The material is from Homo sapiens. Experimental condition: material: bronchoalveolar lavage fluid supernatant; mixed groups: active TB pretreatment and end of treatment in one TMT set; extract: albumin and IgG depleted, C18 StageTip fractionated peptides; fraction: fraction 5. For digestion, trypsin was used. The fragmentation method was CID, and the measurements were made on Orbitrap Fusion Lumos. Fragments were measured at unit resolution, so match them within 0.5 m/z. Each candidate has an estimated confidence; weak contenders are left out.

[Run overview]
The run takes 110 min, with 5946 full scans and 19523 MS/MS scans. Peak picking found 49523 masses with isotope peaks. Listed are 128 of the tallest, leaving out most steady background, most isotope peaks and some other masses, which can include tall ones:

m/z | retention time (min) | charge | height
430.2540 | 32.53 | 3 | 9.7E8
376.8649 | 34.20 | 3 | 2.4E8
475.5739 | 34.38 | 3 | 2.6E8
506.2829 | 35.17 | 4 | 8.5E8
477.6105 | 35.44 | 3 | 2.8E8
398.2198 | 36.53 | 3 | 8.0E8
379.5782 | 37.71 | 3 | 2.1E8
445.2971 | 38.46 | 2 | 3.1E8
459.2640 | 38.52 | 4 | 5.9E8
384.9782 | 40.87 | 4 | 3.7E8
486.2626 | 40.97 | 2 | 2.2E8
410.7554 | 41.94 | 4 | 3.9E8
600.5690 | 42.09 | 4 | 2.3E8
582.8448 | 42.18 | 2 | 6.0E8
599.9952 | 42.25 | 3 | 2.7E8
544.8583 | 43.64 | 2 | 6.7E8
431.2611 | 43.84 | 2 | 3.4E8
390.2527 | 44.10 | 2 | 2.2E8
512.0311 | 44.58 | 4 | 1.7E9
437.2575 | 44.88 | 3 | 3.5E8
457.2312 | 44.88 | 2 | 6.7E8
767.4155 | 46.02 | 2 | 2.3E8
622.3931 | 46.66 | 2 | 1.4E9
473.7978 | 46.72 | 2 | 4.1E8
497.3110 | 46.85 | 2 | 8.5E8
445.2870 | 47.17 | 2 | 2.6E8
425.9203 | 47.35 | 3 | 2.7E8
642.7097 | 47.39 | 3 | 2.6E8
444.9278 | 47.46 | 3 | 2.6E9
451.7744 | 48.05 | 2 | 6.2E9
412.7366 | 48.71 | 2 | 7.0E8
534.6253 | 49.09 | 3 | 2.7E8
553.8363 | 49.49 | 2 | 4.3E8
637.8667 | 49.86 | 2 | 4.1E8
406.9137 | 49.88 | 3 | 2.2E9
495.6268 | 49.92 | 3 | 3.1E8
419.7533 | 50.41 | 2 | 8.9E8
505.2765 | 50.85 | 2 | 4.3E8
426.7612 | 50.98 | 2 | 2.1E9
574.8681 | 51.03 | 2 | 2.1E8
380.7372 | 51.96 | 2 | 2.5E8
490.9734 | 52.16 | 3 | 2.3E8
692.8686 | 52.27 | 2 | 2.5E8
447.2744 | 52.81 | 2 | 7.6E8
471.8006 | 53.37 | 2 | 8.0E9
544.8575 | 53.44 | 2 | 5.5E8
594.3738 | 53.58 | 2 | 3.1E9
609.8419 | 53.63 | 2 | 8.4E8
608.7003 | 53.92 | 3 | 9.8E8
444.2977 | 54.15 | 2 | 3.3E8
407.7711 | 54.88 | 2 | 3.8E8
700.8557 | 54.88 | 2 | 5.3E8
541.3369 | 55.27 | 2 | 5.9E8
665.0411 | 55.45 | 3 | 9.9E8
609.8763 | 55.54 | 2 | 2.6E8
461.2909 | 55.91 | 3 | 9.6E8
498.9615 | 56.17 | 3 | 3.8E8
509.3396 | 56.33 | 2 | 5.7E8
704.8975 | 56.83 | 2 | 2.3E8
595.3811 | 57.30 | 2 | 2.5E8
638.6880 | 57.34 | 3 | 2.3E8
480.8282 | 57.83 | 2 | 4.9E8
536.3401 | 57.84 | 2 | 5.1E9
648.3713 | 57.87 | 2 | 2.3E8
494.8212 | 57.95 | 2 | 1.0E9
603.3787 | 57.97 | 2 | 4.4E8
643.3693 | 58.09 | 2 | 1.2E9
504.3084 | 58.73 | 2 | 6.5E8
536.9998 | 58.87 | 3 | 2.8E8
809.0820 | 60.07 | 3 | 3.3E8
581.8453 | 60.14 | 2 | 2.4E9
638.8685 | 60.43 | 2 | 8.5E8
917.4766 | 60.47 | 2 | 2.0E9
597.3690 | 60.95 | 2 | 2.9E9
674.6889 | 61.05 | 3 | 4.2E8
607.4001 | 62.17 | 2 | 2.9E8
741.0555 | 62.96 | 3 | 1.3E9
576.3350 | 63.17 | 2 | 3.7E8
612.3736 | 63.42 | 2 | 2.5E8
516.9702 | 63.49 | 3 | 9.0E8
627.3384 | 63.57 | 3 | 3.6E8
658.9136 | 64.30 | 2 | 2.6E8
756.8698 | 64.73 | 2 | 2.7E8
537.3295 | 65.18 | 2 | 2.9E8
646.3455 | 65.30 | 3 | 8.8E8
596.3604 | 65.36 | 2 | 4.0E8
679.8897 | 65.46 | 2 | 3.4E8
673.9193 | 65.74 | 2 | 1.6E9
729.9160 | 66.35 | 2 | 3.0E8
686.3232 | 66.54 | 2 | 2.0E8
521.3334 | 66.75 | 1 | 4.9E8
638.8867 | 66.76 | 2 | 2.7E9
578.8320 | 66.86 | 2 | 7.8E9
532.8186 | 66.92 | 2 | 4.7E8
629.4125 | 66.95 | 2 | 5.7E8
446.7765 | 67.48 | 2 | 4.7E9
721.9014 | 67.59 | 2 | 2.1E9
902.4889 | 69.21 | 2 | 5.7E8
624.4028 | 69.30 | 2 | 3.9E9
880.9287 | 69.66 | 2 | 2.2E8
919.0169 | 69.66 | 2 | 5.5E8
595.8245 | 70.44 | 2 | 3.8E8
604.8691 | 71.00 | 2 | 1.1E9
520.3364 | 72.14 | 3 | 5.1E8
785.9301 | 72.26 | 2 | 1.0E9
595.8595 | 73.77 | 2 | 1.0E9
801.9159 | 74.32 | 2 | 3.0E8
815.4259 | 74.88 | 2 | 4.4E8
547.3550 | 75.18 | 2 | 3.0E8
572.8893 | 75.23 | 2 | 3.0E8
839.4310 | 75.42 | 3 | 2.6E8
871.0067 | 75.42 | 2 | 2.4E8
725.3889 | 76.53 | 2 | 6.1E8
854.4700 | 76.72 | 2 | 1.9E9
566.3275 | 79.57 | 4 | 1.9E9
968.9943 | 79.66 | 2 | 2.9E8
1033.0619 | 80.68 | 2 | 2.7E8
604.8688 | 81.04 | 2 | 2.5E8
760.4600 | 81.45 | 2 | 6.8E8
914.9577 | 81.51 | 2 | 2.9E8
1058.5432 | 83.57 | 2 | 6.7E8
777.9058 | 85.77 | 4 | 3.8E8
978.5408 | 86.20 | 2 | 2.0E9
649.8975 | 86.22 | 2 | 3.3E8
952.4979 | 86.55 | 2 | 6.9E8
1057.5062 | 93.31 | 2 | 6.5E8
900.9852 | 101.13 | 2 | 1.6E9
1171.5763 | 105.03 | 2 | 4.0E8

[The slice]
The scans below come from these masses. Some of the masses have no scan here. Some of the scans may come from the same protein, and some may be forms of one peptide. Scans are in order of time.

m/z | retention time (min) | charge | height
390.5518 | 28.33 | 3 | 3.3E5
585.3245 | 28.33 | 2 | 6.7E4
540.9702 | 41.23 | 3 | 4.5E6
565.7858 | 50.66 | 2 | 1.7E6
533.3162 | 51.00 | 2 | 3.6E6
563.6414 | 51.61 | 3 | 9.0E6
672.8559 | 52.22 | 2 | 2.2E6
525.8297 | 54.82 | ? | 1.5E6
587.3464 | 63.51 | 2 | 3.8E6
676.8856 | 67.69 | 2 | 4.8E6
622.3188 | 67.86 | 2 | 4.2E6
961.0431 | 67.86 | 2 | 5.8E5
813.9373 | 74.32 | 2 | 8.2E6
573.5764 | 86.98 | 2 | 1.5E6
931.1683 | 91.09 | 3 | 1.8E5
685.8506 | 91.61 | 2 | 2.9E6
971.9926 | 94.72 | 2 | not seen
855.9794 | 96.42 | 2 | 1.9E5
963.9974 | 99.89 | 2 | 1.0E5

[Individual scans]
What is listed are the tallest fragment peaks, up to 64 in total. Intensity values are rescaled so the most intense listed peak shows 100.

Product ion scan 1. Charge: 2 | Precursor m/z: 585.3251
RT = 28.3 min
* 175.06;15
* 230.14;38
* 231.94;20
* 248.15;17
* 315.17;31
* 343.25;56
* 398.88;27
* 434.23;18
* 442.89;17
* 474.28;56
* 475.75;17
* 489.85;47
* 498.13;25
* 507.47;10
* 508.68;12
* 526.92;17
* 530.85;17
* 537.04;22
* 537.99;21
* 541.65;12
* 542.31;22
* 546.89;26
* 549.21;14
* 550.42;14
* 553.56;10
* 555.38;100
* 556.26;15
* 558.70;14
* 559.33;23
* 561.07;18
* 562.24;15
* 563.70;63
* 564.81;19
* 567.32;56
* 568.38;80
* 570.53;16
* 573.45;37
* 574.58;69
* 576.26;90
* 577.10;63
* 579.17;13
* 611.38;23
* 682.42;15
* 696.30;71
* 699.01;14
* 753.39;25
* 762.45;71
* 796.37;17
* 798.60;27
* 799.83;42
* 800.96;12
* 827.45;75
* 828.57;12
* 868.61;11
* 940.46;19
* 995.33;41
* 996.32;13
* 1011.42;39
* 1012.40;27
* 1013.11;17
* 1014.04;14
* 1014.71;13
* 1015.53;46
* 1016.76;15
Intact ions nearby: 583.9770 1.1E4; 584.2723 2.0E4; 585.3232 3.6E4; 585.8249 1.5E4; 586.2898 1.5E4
Annotation: y1 175.06, a1 315.17, b1 343.25, b5^2 398.88, b2 474.28, y5 559.33, parent-H2O^2 576.26, b3 611.38, b4 682.42, y6 696.30, b5 796.37, y7 827.45, y7 M+1 828.57
Top hit: [TMT6plex]-LMHANAQR (very high)

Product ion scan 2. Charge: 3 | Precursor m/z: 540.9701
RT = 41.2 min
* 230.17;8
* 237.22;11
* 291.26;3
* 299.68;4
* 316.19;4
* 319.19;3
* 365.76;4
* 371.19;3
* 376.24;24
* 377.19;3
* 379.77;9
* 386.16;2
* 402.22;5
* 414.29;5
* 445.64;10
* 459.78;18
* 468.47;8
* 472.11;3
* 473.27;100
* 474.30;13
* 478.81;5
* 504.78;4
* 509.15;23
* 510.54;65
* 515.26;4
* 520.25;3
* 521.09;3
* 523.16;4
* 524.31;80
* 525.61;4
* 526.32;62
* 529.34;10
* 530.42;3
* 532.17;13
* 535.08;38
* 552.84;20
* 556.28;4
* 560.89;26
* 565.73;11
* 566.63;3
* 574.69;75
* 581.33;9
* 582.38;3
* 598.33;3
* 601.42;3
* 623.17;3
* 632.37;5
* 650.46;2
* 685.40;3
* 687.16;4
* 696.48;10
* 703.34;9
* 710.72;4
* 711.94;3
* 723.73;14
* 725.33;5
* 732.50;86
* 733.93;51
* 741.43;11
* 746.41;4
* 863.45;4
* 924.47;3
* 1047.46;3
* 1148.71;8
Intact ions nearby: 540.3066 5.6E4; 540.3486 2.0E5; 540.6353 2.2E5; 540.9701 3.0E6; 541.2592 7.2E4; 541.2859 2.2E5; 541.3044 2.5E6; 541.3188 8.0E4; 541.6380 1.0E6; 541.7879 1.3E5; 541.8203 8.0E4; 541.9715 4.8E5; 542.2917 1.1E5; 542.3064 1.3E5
Annotation: y2^2 or b3^2 237.22, b5^2 365.76, y1 376.24, y1 M+1 377.19, b7^2 459.78, y2 or b3 473.27, y7^2 or b8^2 524.31, parent-H2O^3 535.08, b9-H2O^2 or y8-H2O^2 565.73, b9^2 or y8^2 574.69, y9^2 632.37, y4-H2O 685.40, y4 703.34
Top hit: [TMT6plex]-AGDTRSTETPK[TMT6plex] (very high)

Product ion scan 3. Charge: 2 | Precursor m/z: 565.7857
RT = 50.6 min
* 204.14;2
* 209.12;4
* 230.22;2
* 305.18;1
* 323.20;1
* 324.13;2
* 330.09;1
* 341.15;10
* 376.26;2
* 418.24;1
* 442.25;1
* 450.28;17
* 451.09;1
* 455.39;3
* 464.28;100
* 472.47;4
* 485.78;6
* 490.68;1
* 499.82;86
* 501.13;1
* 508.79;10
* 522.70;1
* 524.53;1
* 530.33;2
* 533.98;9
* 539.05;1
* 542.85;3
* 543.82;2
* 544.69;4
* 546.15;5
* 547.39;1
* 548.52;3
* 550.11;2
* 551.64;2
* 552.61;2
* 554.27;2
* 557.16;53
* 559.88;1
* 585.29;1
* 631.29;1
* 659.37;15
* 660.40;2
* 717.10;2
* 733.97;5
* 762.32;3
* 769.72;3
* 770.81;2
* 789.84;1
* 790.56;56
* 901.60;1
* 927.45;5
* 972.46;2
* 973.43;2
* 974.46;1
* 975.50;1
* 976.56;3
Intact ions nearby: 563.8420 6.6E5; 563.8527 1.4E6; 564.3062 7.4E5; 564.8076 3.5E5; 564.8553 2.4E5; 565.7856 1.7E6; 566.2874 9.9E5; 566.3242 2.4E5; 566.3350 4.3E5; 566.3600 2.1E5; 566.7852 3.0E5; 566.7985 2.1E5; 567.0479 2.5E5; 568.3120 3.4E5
Annotation: y3 341.15, b6^2 464.28, b7^2 499.82, b3 546.15, parent-H2O^2 557.16, b4 659.37, b4 M+1 660.40, a5 762.32, b5 790.56, b6 927.45
Top hit: [TMT6plex]-GMQLMHAN (very high)

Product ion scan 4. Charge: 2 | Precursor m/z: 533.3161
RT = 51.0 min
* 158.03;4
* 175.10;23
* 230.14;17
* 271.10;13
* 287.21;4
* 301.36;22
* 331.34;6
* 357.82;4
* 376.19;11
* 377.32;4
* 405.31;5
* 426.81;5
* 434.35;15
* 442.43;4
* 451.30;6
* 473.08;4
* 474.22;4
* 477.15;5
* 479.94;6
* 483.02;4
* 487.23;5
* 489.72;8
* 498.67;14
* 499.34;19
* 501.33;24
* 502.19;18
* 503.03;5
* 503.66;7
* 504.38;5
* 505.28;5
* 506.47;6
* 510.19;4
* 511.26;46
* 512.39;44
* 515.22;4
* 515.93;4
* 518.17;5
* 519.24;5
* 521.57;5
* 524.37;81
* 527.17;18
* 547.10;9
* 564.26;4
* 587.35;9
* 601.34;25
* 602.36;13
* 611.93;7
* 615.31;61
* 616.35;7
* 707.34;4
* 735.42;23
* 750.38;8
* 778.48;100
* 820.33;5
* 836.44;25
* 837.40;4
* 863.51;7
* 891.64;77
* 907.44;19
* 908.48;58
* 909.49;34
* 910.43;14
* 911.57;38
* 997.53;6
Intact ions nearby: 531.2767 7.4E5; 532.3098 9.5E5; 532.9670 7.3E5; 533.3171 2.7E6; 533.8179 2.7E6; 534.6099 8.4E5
Annotation: y1-NH3 158.03, y1 175.10, y2-NH3 271.10, b1 331.34, y3 451.30, a3 474.22, parent-H2O^2 524.37, y4 564.26, a4 587.35, b4 615.31, b4 M+1 616.35, y6 735.42, b5 778.48, a6 863.51, b6 891.64
Top hit: [TMT6plex]-TGNLYLR (high)

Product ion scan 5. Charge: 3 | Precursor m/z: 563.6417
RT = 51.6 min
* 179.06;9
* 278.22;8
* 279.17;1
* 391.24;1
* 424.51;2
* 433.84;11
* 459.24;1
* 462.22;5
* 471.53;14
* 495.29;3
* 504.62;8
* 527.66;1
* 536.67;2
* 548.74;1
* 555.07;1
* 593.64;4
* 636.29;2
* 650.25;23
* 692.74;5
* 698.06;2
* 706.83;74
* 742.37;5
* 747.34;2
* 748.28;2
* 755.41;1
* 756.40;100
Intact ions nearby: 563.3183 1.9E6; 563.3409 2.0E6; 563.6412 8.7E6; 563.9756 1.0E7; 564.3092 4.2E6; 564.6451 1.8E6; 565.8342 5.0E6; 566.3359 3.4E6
Annotation: y1 179.06, y2 278.22, y3 391.24, b9^3 433.84, b10^3 471.53, b11^3 504.62, b7^2 536.67, b8^2 593.64, b9^2 650.25, b10^2 706.83, y6 755.41, b11^2 756.40
Top hit: [TMT6plex]-TQPLQHHNLLVC[Carbamidomethyl] (very high)

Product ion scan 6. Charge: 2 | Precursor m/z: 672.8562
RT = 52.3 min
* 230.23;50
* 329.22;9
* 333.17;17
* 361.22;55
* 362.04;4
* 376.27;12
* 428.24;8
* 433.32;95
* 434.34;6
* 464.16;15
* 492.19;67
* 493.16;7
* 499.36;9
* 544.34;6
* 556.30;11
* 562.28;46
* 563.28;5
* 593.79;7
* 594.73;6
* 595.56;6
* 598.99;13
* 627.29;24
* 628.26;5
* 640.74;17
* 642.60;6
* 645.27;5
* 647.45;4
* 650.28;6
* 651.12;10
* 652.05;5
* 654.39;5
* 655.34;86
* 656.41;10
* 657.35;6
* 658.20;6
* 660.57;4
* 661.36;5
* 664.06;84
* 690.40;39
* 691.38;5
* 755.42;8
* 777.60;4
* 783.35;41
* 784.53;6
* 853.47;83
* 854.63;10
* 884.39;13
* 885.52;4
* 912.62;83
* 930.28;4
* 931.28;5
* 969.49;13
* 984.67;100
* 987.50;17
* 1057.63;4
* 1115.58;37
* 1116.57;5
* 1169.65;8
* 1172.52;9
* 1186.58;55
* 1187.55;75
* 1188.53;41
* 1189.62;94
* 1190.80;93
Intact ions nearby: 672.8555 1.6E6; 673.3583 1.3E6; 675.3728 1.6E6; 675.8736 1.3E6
Annotation: a1 333.17, b1 361.22, b1 M+1 362.04, y1 376.27, y2 433.32, y2 M+1 434.34, a2 464.16, b2 492.19, b2 M+1 493.16, y3-H2O 544.34, y3 562.28, y3 M+1 563.28, a3 627.29, b3 655.34, b3 M+1 656.41, parent-H2O^2 664.06, y4 690.40, y4 M+1 691.38, a4 755.42, b4 783.35, b4 M+1 784.53, y5 853.47, y5 M+1 854.63, a5 884.39, b6 969.49, y6 984.67
Top hit: [TMT6plex]-MMYQEGK[TMT6plex] (very high)

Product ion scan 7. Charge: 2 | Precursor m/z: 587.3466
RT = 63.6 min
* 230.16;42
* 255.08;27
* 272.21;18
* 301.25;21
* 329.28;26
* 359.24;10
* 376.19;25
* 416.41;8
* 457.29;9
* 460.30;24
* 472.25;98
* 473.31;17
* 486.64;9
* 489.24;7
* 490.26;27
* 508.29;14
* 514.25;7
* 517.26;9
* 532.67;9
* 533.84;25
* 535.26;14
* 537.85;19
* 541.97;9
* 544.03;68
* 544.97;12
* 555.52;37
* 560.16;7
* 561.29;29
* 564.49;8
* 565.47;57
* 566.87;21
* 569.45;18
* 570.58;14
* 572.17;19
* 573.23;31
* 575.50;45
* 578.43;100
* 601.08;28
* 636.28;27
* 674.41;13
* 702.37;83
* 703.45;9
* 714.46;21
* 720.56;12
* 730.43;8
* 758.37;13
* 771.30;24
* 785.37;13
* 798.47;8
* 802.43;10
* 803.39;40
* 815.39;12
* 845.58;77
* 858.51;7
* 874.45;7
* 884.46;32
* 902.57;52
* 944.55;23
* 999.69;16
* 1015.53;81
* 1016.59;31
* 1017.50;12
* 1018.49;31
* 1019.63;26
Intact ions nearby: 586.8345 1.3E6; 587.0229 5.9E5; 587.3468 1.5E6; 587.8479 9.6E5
Annotation: y2-NH3 255.08, y2 272.21, a1 or y5^2 301.25, b1 329.28, b2 460.30, y4 472.25, y4 M+1 473.31, b3 573.23, parent-H2O^2 578.43, b4 702.37, b4 M+1 703.45, y6 714.46, b5-H2O 785.37, b5 803.39, y7 845.58, a6 874.45, b6-H2O 884.46, b6 902.57, b7 999.69
Top hit: [TMT6plex]-VMLETVPR (very high)

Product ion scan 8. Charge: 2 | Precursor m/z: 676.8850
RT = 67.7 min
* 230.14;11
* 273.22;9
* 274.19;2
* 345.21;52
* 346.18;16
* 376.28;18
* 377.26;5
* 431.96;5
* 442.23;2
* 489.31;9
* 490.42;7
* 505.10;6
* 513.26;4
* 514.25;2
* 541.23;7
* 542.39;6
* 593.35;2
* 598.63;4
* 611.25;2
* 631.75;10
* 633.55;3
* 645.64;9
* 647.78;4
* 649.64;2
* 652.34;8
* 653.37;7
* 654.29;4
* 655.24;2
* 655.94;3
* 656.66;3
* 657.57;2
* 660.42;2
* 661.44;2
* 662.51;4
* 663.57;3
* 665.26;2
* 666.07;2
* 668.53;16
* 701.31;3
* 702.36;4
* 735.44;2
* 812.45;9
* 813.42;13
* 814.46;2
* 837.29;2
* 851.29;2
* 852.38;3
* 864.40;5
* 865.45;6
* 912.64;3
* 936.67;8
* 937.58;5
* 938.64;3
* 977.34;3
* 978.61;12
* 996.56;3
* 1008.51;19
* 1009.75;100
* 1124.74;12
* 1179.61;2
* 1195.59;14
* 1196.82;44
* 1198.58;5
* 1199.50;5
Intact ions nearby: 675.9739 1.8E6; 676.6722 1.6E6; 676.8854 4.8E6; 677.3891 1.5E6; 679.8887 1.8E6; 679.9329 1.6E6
Annotation: b1 345.21, y1 376.28, y1 M+1 377.26, b2 442.23, y2 489.31, a3 513.26, b3 541.23, y3 652.34, b4 701.31, y4 812.45, b5 864.40, b6 977.34, y6 1008.51
Top hit: [TMT6plex]-DPVC[Carbamidomethyl]YLK[TMT6plex] (very high)

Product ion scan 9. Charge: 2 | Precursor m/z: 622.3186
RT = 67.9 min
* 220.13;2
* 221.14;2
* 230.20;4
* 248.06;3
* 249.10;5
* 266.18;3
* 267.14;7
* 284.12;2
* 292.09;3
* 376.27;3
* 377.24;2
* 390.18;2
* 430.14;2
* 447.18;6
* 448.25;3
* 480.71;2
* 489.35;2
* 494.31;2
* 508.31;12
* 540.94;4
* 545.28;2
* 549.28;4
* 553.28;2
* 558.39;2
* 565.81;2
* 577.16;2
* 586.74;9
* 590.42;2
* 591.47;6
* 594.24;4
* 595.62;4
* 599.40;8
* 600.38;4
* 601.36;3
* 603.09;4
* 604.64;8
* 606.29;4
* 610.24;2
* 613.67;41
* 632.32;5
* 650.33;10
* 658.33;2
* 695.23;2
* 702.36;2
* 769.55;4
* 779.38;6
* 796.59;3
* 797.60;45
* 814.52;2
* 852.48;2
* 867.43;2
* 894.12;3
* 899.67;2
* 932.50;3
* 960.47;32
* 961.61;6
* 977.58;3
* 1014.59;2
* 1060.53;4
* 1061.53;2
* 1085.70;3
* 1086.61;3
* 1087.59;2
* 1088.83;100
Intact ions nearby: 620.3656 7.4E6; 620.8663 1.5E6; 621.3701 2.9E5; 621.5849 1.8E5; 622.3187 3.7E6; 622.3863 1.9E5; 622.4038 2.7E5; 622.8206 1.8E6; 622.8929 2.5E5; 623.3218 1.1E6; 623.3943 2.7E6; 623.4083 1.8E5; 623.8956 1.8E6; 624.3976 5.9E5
Annotation: y2-H2O 266.18, y2-NH3 267.14, y2 284.12, b1 377.24, y3 447.18, b2 448.25, b3 549.28, y4-NH3 577.16, y4 594.24, parent-H2O^2 613.67, b4-H2O 632.32, b4 650.33, b5 797.60, y7 867.43, a6 932.50, b6 960.47, b6 M+1 961.61, a7 1060.53
Top hit: [TMT6plex]-FATTFYQH (very high)

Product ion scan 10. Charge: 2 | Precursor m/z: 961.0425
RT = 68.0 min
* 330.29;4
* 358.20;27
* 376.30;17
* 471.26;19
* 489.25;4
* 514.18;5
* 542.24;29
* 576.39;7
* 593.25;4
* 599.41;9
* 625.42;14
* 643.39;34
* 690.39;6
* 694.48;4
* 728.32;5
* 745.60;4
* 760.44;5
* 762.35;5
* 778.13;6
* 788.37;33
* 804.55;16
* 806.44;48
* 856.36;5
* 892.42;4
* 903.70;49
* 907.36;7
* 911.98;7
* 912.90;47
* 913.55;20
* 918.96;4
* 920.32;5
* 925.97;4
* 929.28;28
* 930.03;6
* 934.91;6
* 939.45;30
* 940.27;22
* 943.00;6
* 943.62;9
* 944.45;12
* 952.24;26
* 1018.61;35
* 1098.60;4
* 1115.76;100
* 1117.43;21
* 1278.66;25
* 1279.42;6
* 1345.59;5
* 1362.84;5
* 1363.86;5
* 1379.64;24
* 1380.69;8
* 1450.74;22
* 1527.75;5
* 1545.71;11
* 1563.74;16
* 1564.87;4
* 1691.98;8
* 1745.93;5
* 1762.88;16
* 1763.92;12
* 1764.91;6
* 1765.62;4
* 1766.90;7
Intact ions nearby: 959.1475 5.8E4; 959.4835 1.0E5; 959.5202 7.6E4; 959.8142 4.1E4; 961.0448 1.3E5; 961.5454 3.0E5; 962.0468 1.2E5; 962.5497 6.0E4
Annotation: a1 330.29, b1 358.20, y1 376.30, b2 471.26, y2 489.25, a3 514.18, b3 542.24, y3 576.39, b4-H2O 625.42, b4 643.39, y4 690.39, b5-H2O 788.37, y5 804.55, b5 806.44, y6 903.70, parent-H2O^2 952.24, y7 1018.61, y8-NH3 1098.60, y8 1115.76, b8 1117.43, y9 1278.66, b10 1345.59, y10-NH3 1362.84, y10-NH3 M+1 1363.86, y10 1379.64, y10 M+1 1380.69, y11 1450.74, b12-H2O 1527.75, b12 1545.71, y12 1563.74, y12 M+1 1564.87
Top hit: [TMT6plex]-QLATYPDVNNSIK[TMT6plex] (very high)

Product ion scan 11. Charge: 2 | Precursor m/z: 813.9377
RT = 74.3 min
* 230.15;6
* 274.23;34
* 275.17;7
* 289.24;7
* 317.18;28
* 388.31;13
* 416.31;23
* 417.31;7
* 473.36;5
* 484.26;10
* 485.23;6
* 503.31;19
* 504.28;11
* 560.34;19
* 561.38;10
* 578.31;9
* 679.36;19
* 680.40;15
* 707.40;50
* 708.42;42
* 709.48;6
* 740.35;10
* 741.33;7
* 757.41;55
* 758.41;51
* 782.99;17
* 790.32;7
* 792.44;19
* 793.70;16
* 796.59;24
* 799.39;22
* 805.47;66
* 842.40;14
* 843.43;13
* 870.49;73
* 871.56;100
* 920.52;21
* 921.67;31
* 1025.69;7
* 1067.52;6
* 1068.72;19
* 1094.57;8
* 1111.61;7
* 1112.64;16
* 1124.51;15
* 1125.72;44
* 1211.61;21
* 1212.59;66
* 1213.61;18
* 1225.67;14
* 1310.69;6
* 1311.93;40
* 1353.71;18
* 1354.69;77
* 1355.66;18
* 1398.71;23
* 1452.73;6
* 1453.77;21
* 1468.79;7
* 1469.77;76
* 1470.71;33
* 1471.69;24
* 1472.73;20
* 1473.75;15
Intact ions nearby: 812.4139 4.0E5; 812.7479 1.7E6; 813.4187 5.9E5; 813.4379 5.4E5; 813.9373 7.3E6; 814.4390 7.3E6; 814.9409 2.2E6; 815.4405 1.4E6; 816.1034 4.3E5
Annotation: y2 274.23, a1 289.24, b1 317.18, a2 388.31, b2 416.31, b2 M+1 417.31, b3 503.31, b4 560.34, a5 679.36, b5 707.40, y7-NH3 740.35, y7 757.41, b6 870.49, y8 920.52, y9 1067.52, b9-NH3 1094.57, b9 1111.61, y10 1124.51, y11 1211.61, y12 1310.69, b11 1353.71, b12 1452.73
Top hit: [TMT6plex]-SVSGFYPGSIEVR (very high)

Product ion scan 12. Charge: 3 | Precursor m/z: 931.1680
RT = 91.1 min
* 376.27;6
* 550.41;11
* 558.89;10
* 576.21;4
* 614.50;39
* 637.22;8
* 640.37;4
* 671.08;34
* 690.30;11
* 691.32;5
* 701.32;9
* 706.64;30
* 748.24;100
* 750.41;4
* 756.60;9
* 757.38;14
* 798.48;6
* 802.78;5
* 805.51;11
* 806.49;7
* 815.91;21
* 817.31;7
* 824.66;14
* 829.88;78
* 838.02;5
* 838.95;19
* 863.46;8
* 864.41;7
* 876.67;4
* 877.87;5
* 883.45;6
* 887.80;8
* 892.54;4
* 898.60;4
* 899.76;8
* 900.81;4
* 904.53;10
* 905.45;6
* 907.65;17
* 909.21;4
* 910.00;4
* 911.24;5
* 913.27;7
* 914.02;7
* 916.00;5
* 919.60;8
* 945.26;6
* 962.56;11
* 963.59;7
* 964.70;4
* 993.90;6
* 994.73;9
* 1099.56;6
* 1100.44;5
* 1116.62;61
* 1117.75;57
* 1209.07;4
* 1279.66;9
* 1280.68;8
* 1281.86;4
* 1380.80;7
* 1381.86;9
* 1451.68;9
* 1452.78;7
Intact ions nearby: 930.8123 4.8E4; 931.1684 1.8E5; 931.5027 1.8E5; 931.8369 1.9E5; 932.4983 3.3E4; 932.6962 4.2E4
Annotation: y1 376.27, b7^2 550.41, y8^2 558.89, b8^2 614.50, b3 637.22, y9^2 640.37, b9^2 671.08, b10^2 706.64, b4 750.41, b11^2 or y18^3 757.38, y5 805.51, y5 M+1 806.49, b12-H2O^2 or b12-NH3^2 829.88, b12^2 838.95, b5 863.46, y6 904.53, y6 M+1 905.45, b6 962.56, b6 M+1 963.59, y8 1116.62, y9 1279.66, y9 M+1 1280.68, y10 1380.80, y11 1451.68, y11 M+1 1452.78
Top hit: [TMT6plex]-EYDLIVHQLATYPDVNN[Deamidated]SIK[TMT6plex] (low) or [TMT6plex]-EYDLIVHQLATYPDVN[Deamidated]NSIK[TMT6plex] (low)
Too few site-determining ions to place the modification firmly.

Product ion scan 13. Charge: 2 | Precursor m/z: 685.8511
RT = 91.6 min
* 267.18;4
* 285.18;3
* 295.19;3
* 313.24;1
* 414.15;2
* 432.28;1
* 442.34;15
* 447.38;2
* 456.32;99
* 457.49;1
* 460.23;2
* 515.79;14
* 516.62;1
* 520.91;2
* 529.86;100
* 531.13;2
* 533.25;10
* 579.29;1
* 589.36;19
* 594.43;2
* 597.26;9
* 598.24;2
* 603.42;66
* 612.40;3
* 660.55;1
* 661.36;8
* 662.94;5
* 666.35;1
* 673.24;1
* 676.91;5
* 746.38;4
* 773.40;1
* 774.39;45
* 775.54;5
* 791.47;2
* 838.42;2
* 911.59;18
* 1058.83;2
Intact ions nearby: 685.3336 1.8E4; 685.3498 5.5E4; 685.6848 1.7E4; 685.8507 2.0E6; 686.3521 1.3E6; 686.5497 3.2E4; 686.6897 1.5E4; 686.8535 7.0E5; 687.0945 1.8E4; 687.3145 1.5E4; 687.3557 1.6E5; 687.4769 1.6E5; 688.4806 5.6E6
Annotation: y2-H2O 295.19, y3-H2O 442.34, b6^2 456.32, y3 460.23, b7^2 529.86, b3 533.25, y4 597.26, y4 M+1 598.24, b8^2 603.42, b4 661.36, parent-H2O^2 676.91, a5 746.38, b5 774.39, b5 M+1 775.54, y6 838.42, b6 911.59
Top hit: [TMT6plex]-TSDQIHFFF (very high)

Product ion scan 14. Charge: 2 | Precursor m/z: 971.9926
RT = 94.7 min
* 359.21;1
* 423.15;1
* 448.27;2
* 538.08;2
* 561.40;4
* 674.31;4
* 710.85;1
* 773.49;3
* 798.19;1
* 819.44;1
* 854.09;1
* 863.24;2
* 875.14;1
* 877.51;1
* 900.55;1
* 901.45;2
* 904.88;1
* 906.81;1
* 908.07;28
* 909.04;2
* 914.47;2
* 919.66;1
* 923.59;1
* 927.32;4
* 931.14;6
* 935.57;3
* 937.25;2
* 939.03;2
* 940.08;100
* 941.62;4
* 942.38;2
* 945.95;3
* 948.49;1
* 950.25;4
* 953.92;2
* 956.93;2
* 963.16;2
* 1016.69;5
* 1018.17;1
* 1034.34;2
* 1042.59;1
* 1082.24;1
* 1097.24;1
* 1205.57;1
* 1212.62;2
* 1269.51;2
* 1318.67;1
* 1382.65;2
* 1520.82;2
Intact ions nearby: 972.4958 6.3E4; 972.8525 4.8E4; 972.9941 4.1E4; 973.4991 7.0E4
Annotation: b3 561.40, b4 674.31, b5 773.49, b6 901.45, y7 927.32, parent-H2O^2 963.16, b7 1016.69, y10 1269.51, y11 1382.65, b11 1520.82
Top hit: [TMT6plex]-AFLLVQDIM[Oxidation]EDTM[Oxidation]R (high)

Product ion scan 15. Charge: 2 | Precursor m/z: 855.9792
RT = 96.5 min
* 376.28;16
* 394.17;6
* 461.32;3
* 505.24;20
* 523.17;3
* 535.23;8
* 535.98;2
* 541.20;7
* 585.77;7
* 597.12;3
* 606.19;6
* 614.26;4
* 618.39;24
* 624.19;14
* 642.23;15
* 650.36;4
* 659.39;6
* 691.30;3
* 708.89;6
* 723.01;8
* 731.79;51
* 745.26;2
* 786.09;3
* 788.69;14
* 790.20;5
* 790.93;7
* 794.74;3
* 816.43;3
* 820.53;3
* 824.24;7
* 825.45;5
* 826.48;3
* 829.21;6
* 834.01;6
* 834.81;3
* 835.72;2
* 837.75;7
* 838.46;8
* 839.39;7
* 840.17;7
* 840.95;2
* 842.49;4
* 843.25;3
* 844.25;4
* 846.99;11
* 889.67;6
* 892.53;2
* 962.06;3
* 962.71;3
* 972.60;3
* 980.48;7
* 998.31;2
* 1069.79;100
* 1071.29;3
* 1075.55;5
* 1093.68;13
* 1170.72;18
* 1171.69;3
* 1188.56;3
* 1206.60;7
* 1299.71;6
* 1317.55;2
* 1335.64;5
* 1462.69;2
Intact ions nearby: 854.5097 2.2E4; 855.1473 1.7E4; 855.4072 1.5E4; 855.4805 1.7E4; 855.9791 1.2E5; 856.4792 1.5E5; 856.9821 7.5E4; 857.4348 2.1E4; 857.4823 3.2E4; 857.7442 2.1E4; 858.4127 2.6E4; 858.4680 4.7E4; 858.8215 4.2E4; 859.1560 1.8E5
Annotation: y1 376.28, b3-H2O 394.17, y2 505.24, b4-H2O 523.17, b4 541.20, a5 614.26, y3 618.39, b5-H2O 624.19, b5 642.23, y9^2 650.36, y10-H2O^2 723.01, y10^2 731.79, y5-NH3 842.49, parent-H2O^2 846.99, y6 972.60, b8 980.48, y7 1069.79, b9-H2O 1075.55, b9 1093.68, y8 1170.72, y8 M+1 1171.69, b10-H2O 1188.56, b10 1206.60, y9 1299.71, b11 1335.64
Top hit: TFYETPLQLLEK[TMT6plex] (very high)

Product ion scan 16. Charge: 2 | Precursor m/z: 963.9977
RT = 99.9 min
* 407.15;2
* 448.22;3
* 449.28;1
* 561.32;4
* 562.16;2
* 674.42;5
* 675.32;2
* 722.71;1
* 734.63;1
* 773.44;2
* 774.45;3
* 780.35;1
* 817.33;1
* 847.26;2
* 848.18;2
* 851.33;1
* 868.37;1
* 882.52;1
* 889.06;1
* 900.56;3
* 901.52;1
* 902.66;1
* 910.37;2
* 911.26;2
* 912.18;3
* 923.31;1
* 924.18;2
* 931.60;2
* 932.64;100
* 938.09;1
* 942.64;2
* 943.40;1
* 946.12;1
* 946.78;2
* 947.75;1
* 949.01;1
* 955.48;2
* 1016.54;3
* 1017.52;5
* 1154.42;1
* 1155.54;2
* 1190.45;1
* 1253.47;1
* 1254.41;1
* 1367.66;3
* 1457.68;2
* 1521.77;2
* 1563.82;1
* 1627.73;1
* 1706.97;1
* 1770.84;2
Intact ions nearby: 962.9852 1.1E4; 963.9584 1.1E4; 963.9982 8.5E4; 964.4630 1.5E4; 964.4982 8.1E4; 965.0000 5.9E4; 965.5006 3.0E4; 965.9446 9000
Relative to scan 14, this peptide measures about 15.99 Da lighter. Shared peaks include that scan's b3, b4, b5 and b7. Moved by the same mass: scan 14's y7 to 911.26.
Annotation: y3 407.15, b2 448.22, b2 M+1 449.28, b3 561.32, b3 M+1 562.16, b4 674.42, b4 M+1 675.32, b5 773.44, y7 911.26, b7 1016.54
Top hit: [TMT6plex]-AFLLVQDIM[Oxidation]EDTMR (high) or [TMT6plex]-AFLLVQDIMEDTM[Oxidation]R (very low)
Too few site-determining ions to place the modification firmly.

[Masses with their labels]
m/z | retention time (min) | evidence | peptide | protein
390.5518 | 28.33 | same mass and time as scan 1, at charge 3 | [TMT6plex]-LMHANAQR | IFI30
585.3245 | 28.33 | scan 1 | [TMT6plex]-LMHANAQR | IFI30
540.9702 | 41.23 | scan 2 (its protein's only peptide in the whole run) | [TMT6plex]-AGDTRSTETPK[TMT6plex] | EPX (rests on one peptide)
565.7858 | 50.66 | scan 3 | [TMT6plex]-GMQLMHAN | IFI30
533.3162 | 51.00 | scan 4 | [TMT6plex]-TGNLYLR | IFI30
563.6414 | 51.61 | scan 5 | [TMT6plex]-TQPLQHHNLLVC[Carbamidomethyl] | HLA-DRB1 (or a close relative)
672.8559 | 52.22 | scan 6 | [TMT6plex]-MMYQEGK[TMT6plex] | SERPINC1
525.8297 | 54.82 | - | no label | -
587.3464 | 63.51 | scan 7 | [TMT6plex]-VMLETVPR | HLA-DRB1 (or a close relative)
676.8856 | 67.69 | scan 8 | [TMT6plex]-DPVC[Carbamidomethyl]YLK[TMT6plex] | CSF1
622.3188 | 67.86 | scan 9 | [TMT6plex]-FATTFYQH | SERPINC1
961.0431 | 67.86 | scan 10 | [TMT6plex]-QLATYPDVNNSIK[TMT6plex] | VPS26A
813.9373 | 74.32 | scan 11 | [TMT6plex]-SVSGFYPGSIEVR | HLA-DRB1 (or a close relative)
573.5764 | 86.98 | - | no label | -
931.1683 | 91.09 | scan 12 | [TMT6plex]-EYDLIVHQLATYPDVNN[Deamidated]SIK[TMT6plex] (site uncertain) | VPS26A
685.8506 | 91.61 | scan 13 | [TMT6plex]-TSDQIHFFF | SERPINC1
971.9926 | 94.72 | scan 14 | [TMT6plex]-AFLLVQDIM[Oxidation]EDTM[Oxidation]R | CSF1
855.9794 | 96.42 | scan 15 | TFYETPLQLLEK[TMT6plex] | CSF1
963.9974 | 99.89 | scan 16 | [TMT6plex]-AFLLVQDIM[Oxidation]EDTMR (site uncertain) | CSF1

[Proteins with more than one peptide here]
- Scans 1, 3 and 4: 3 peptides of Gamma-interferon-inducible lysosomal thiol reductase (IFI30, P13284). These scans cover residues 45-51 and 184-194 of its 250 residues.
- Scans 5, 7 and 11: 3 peptides of HLA class II histocompatibility antigen, DRB1 beta chain (HLA-DRB1, P01911). These scans cover residues 135-159 and 188-195 of its 266 residues. Each could also come from a close relative.
- Scans 6, 9 and 13: 3 peptides of Antithrombin-III (SERPINC1, P01008). These scans cover residues 90-97, 147-155 and 283-289 of its 464 residues.
- Scans 8, 14, 15 and 16: 3 peptides of Macrophage colony-stimulating factor 1 (CSF1, P09603). These scans cover residues 77-83, 85-98 and 137-148 of its 554 residues.
- Scans 10 and 12: 2 peptides of Vacuolar protein sorting-associated protein 26A (VPS26A, O75436). These scans cover residues 146-165 of its 327 residues.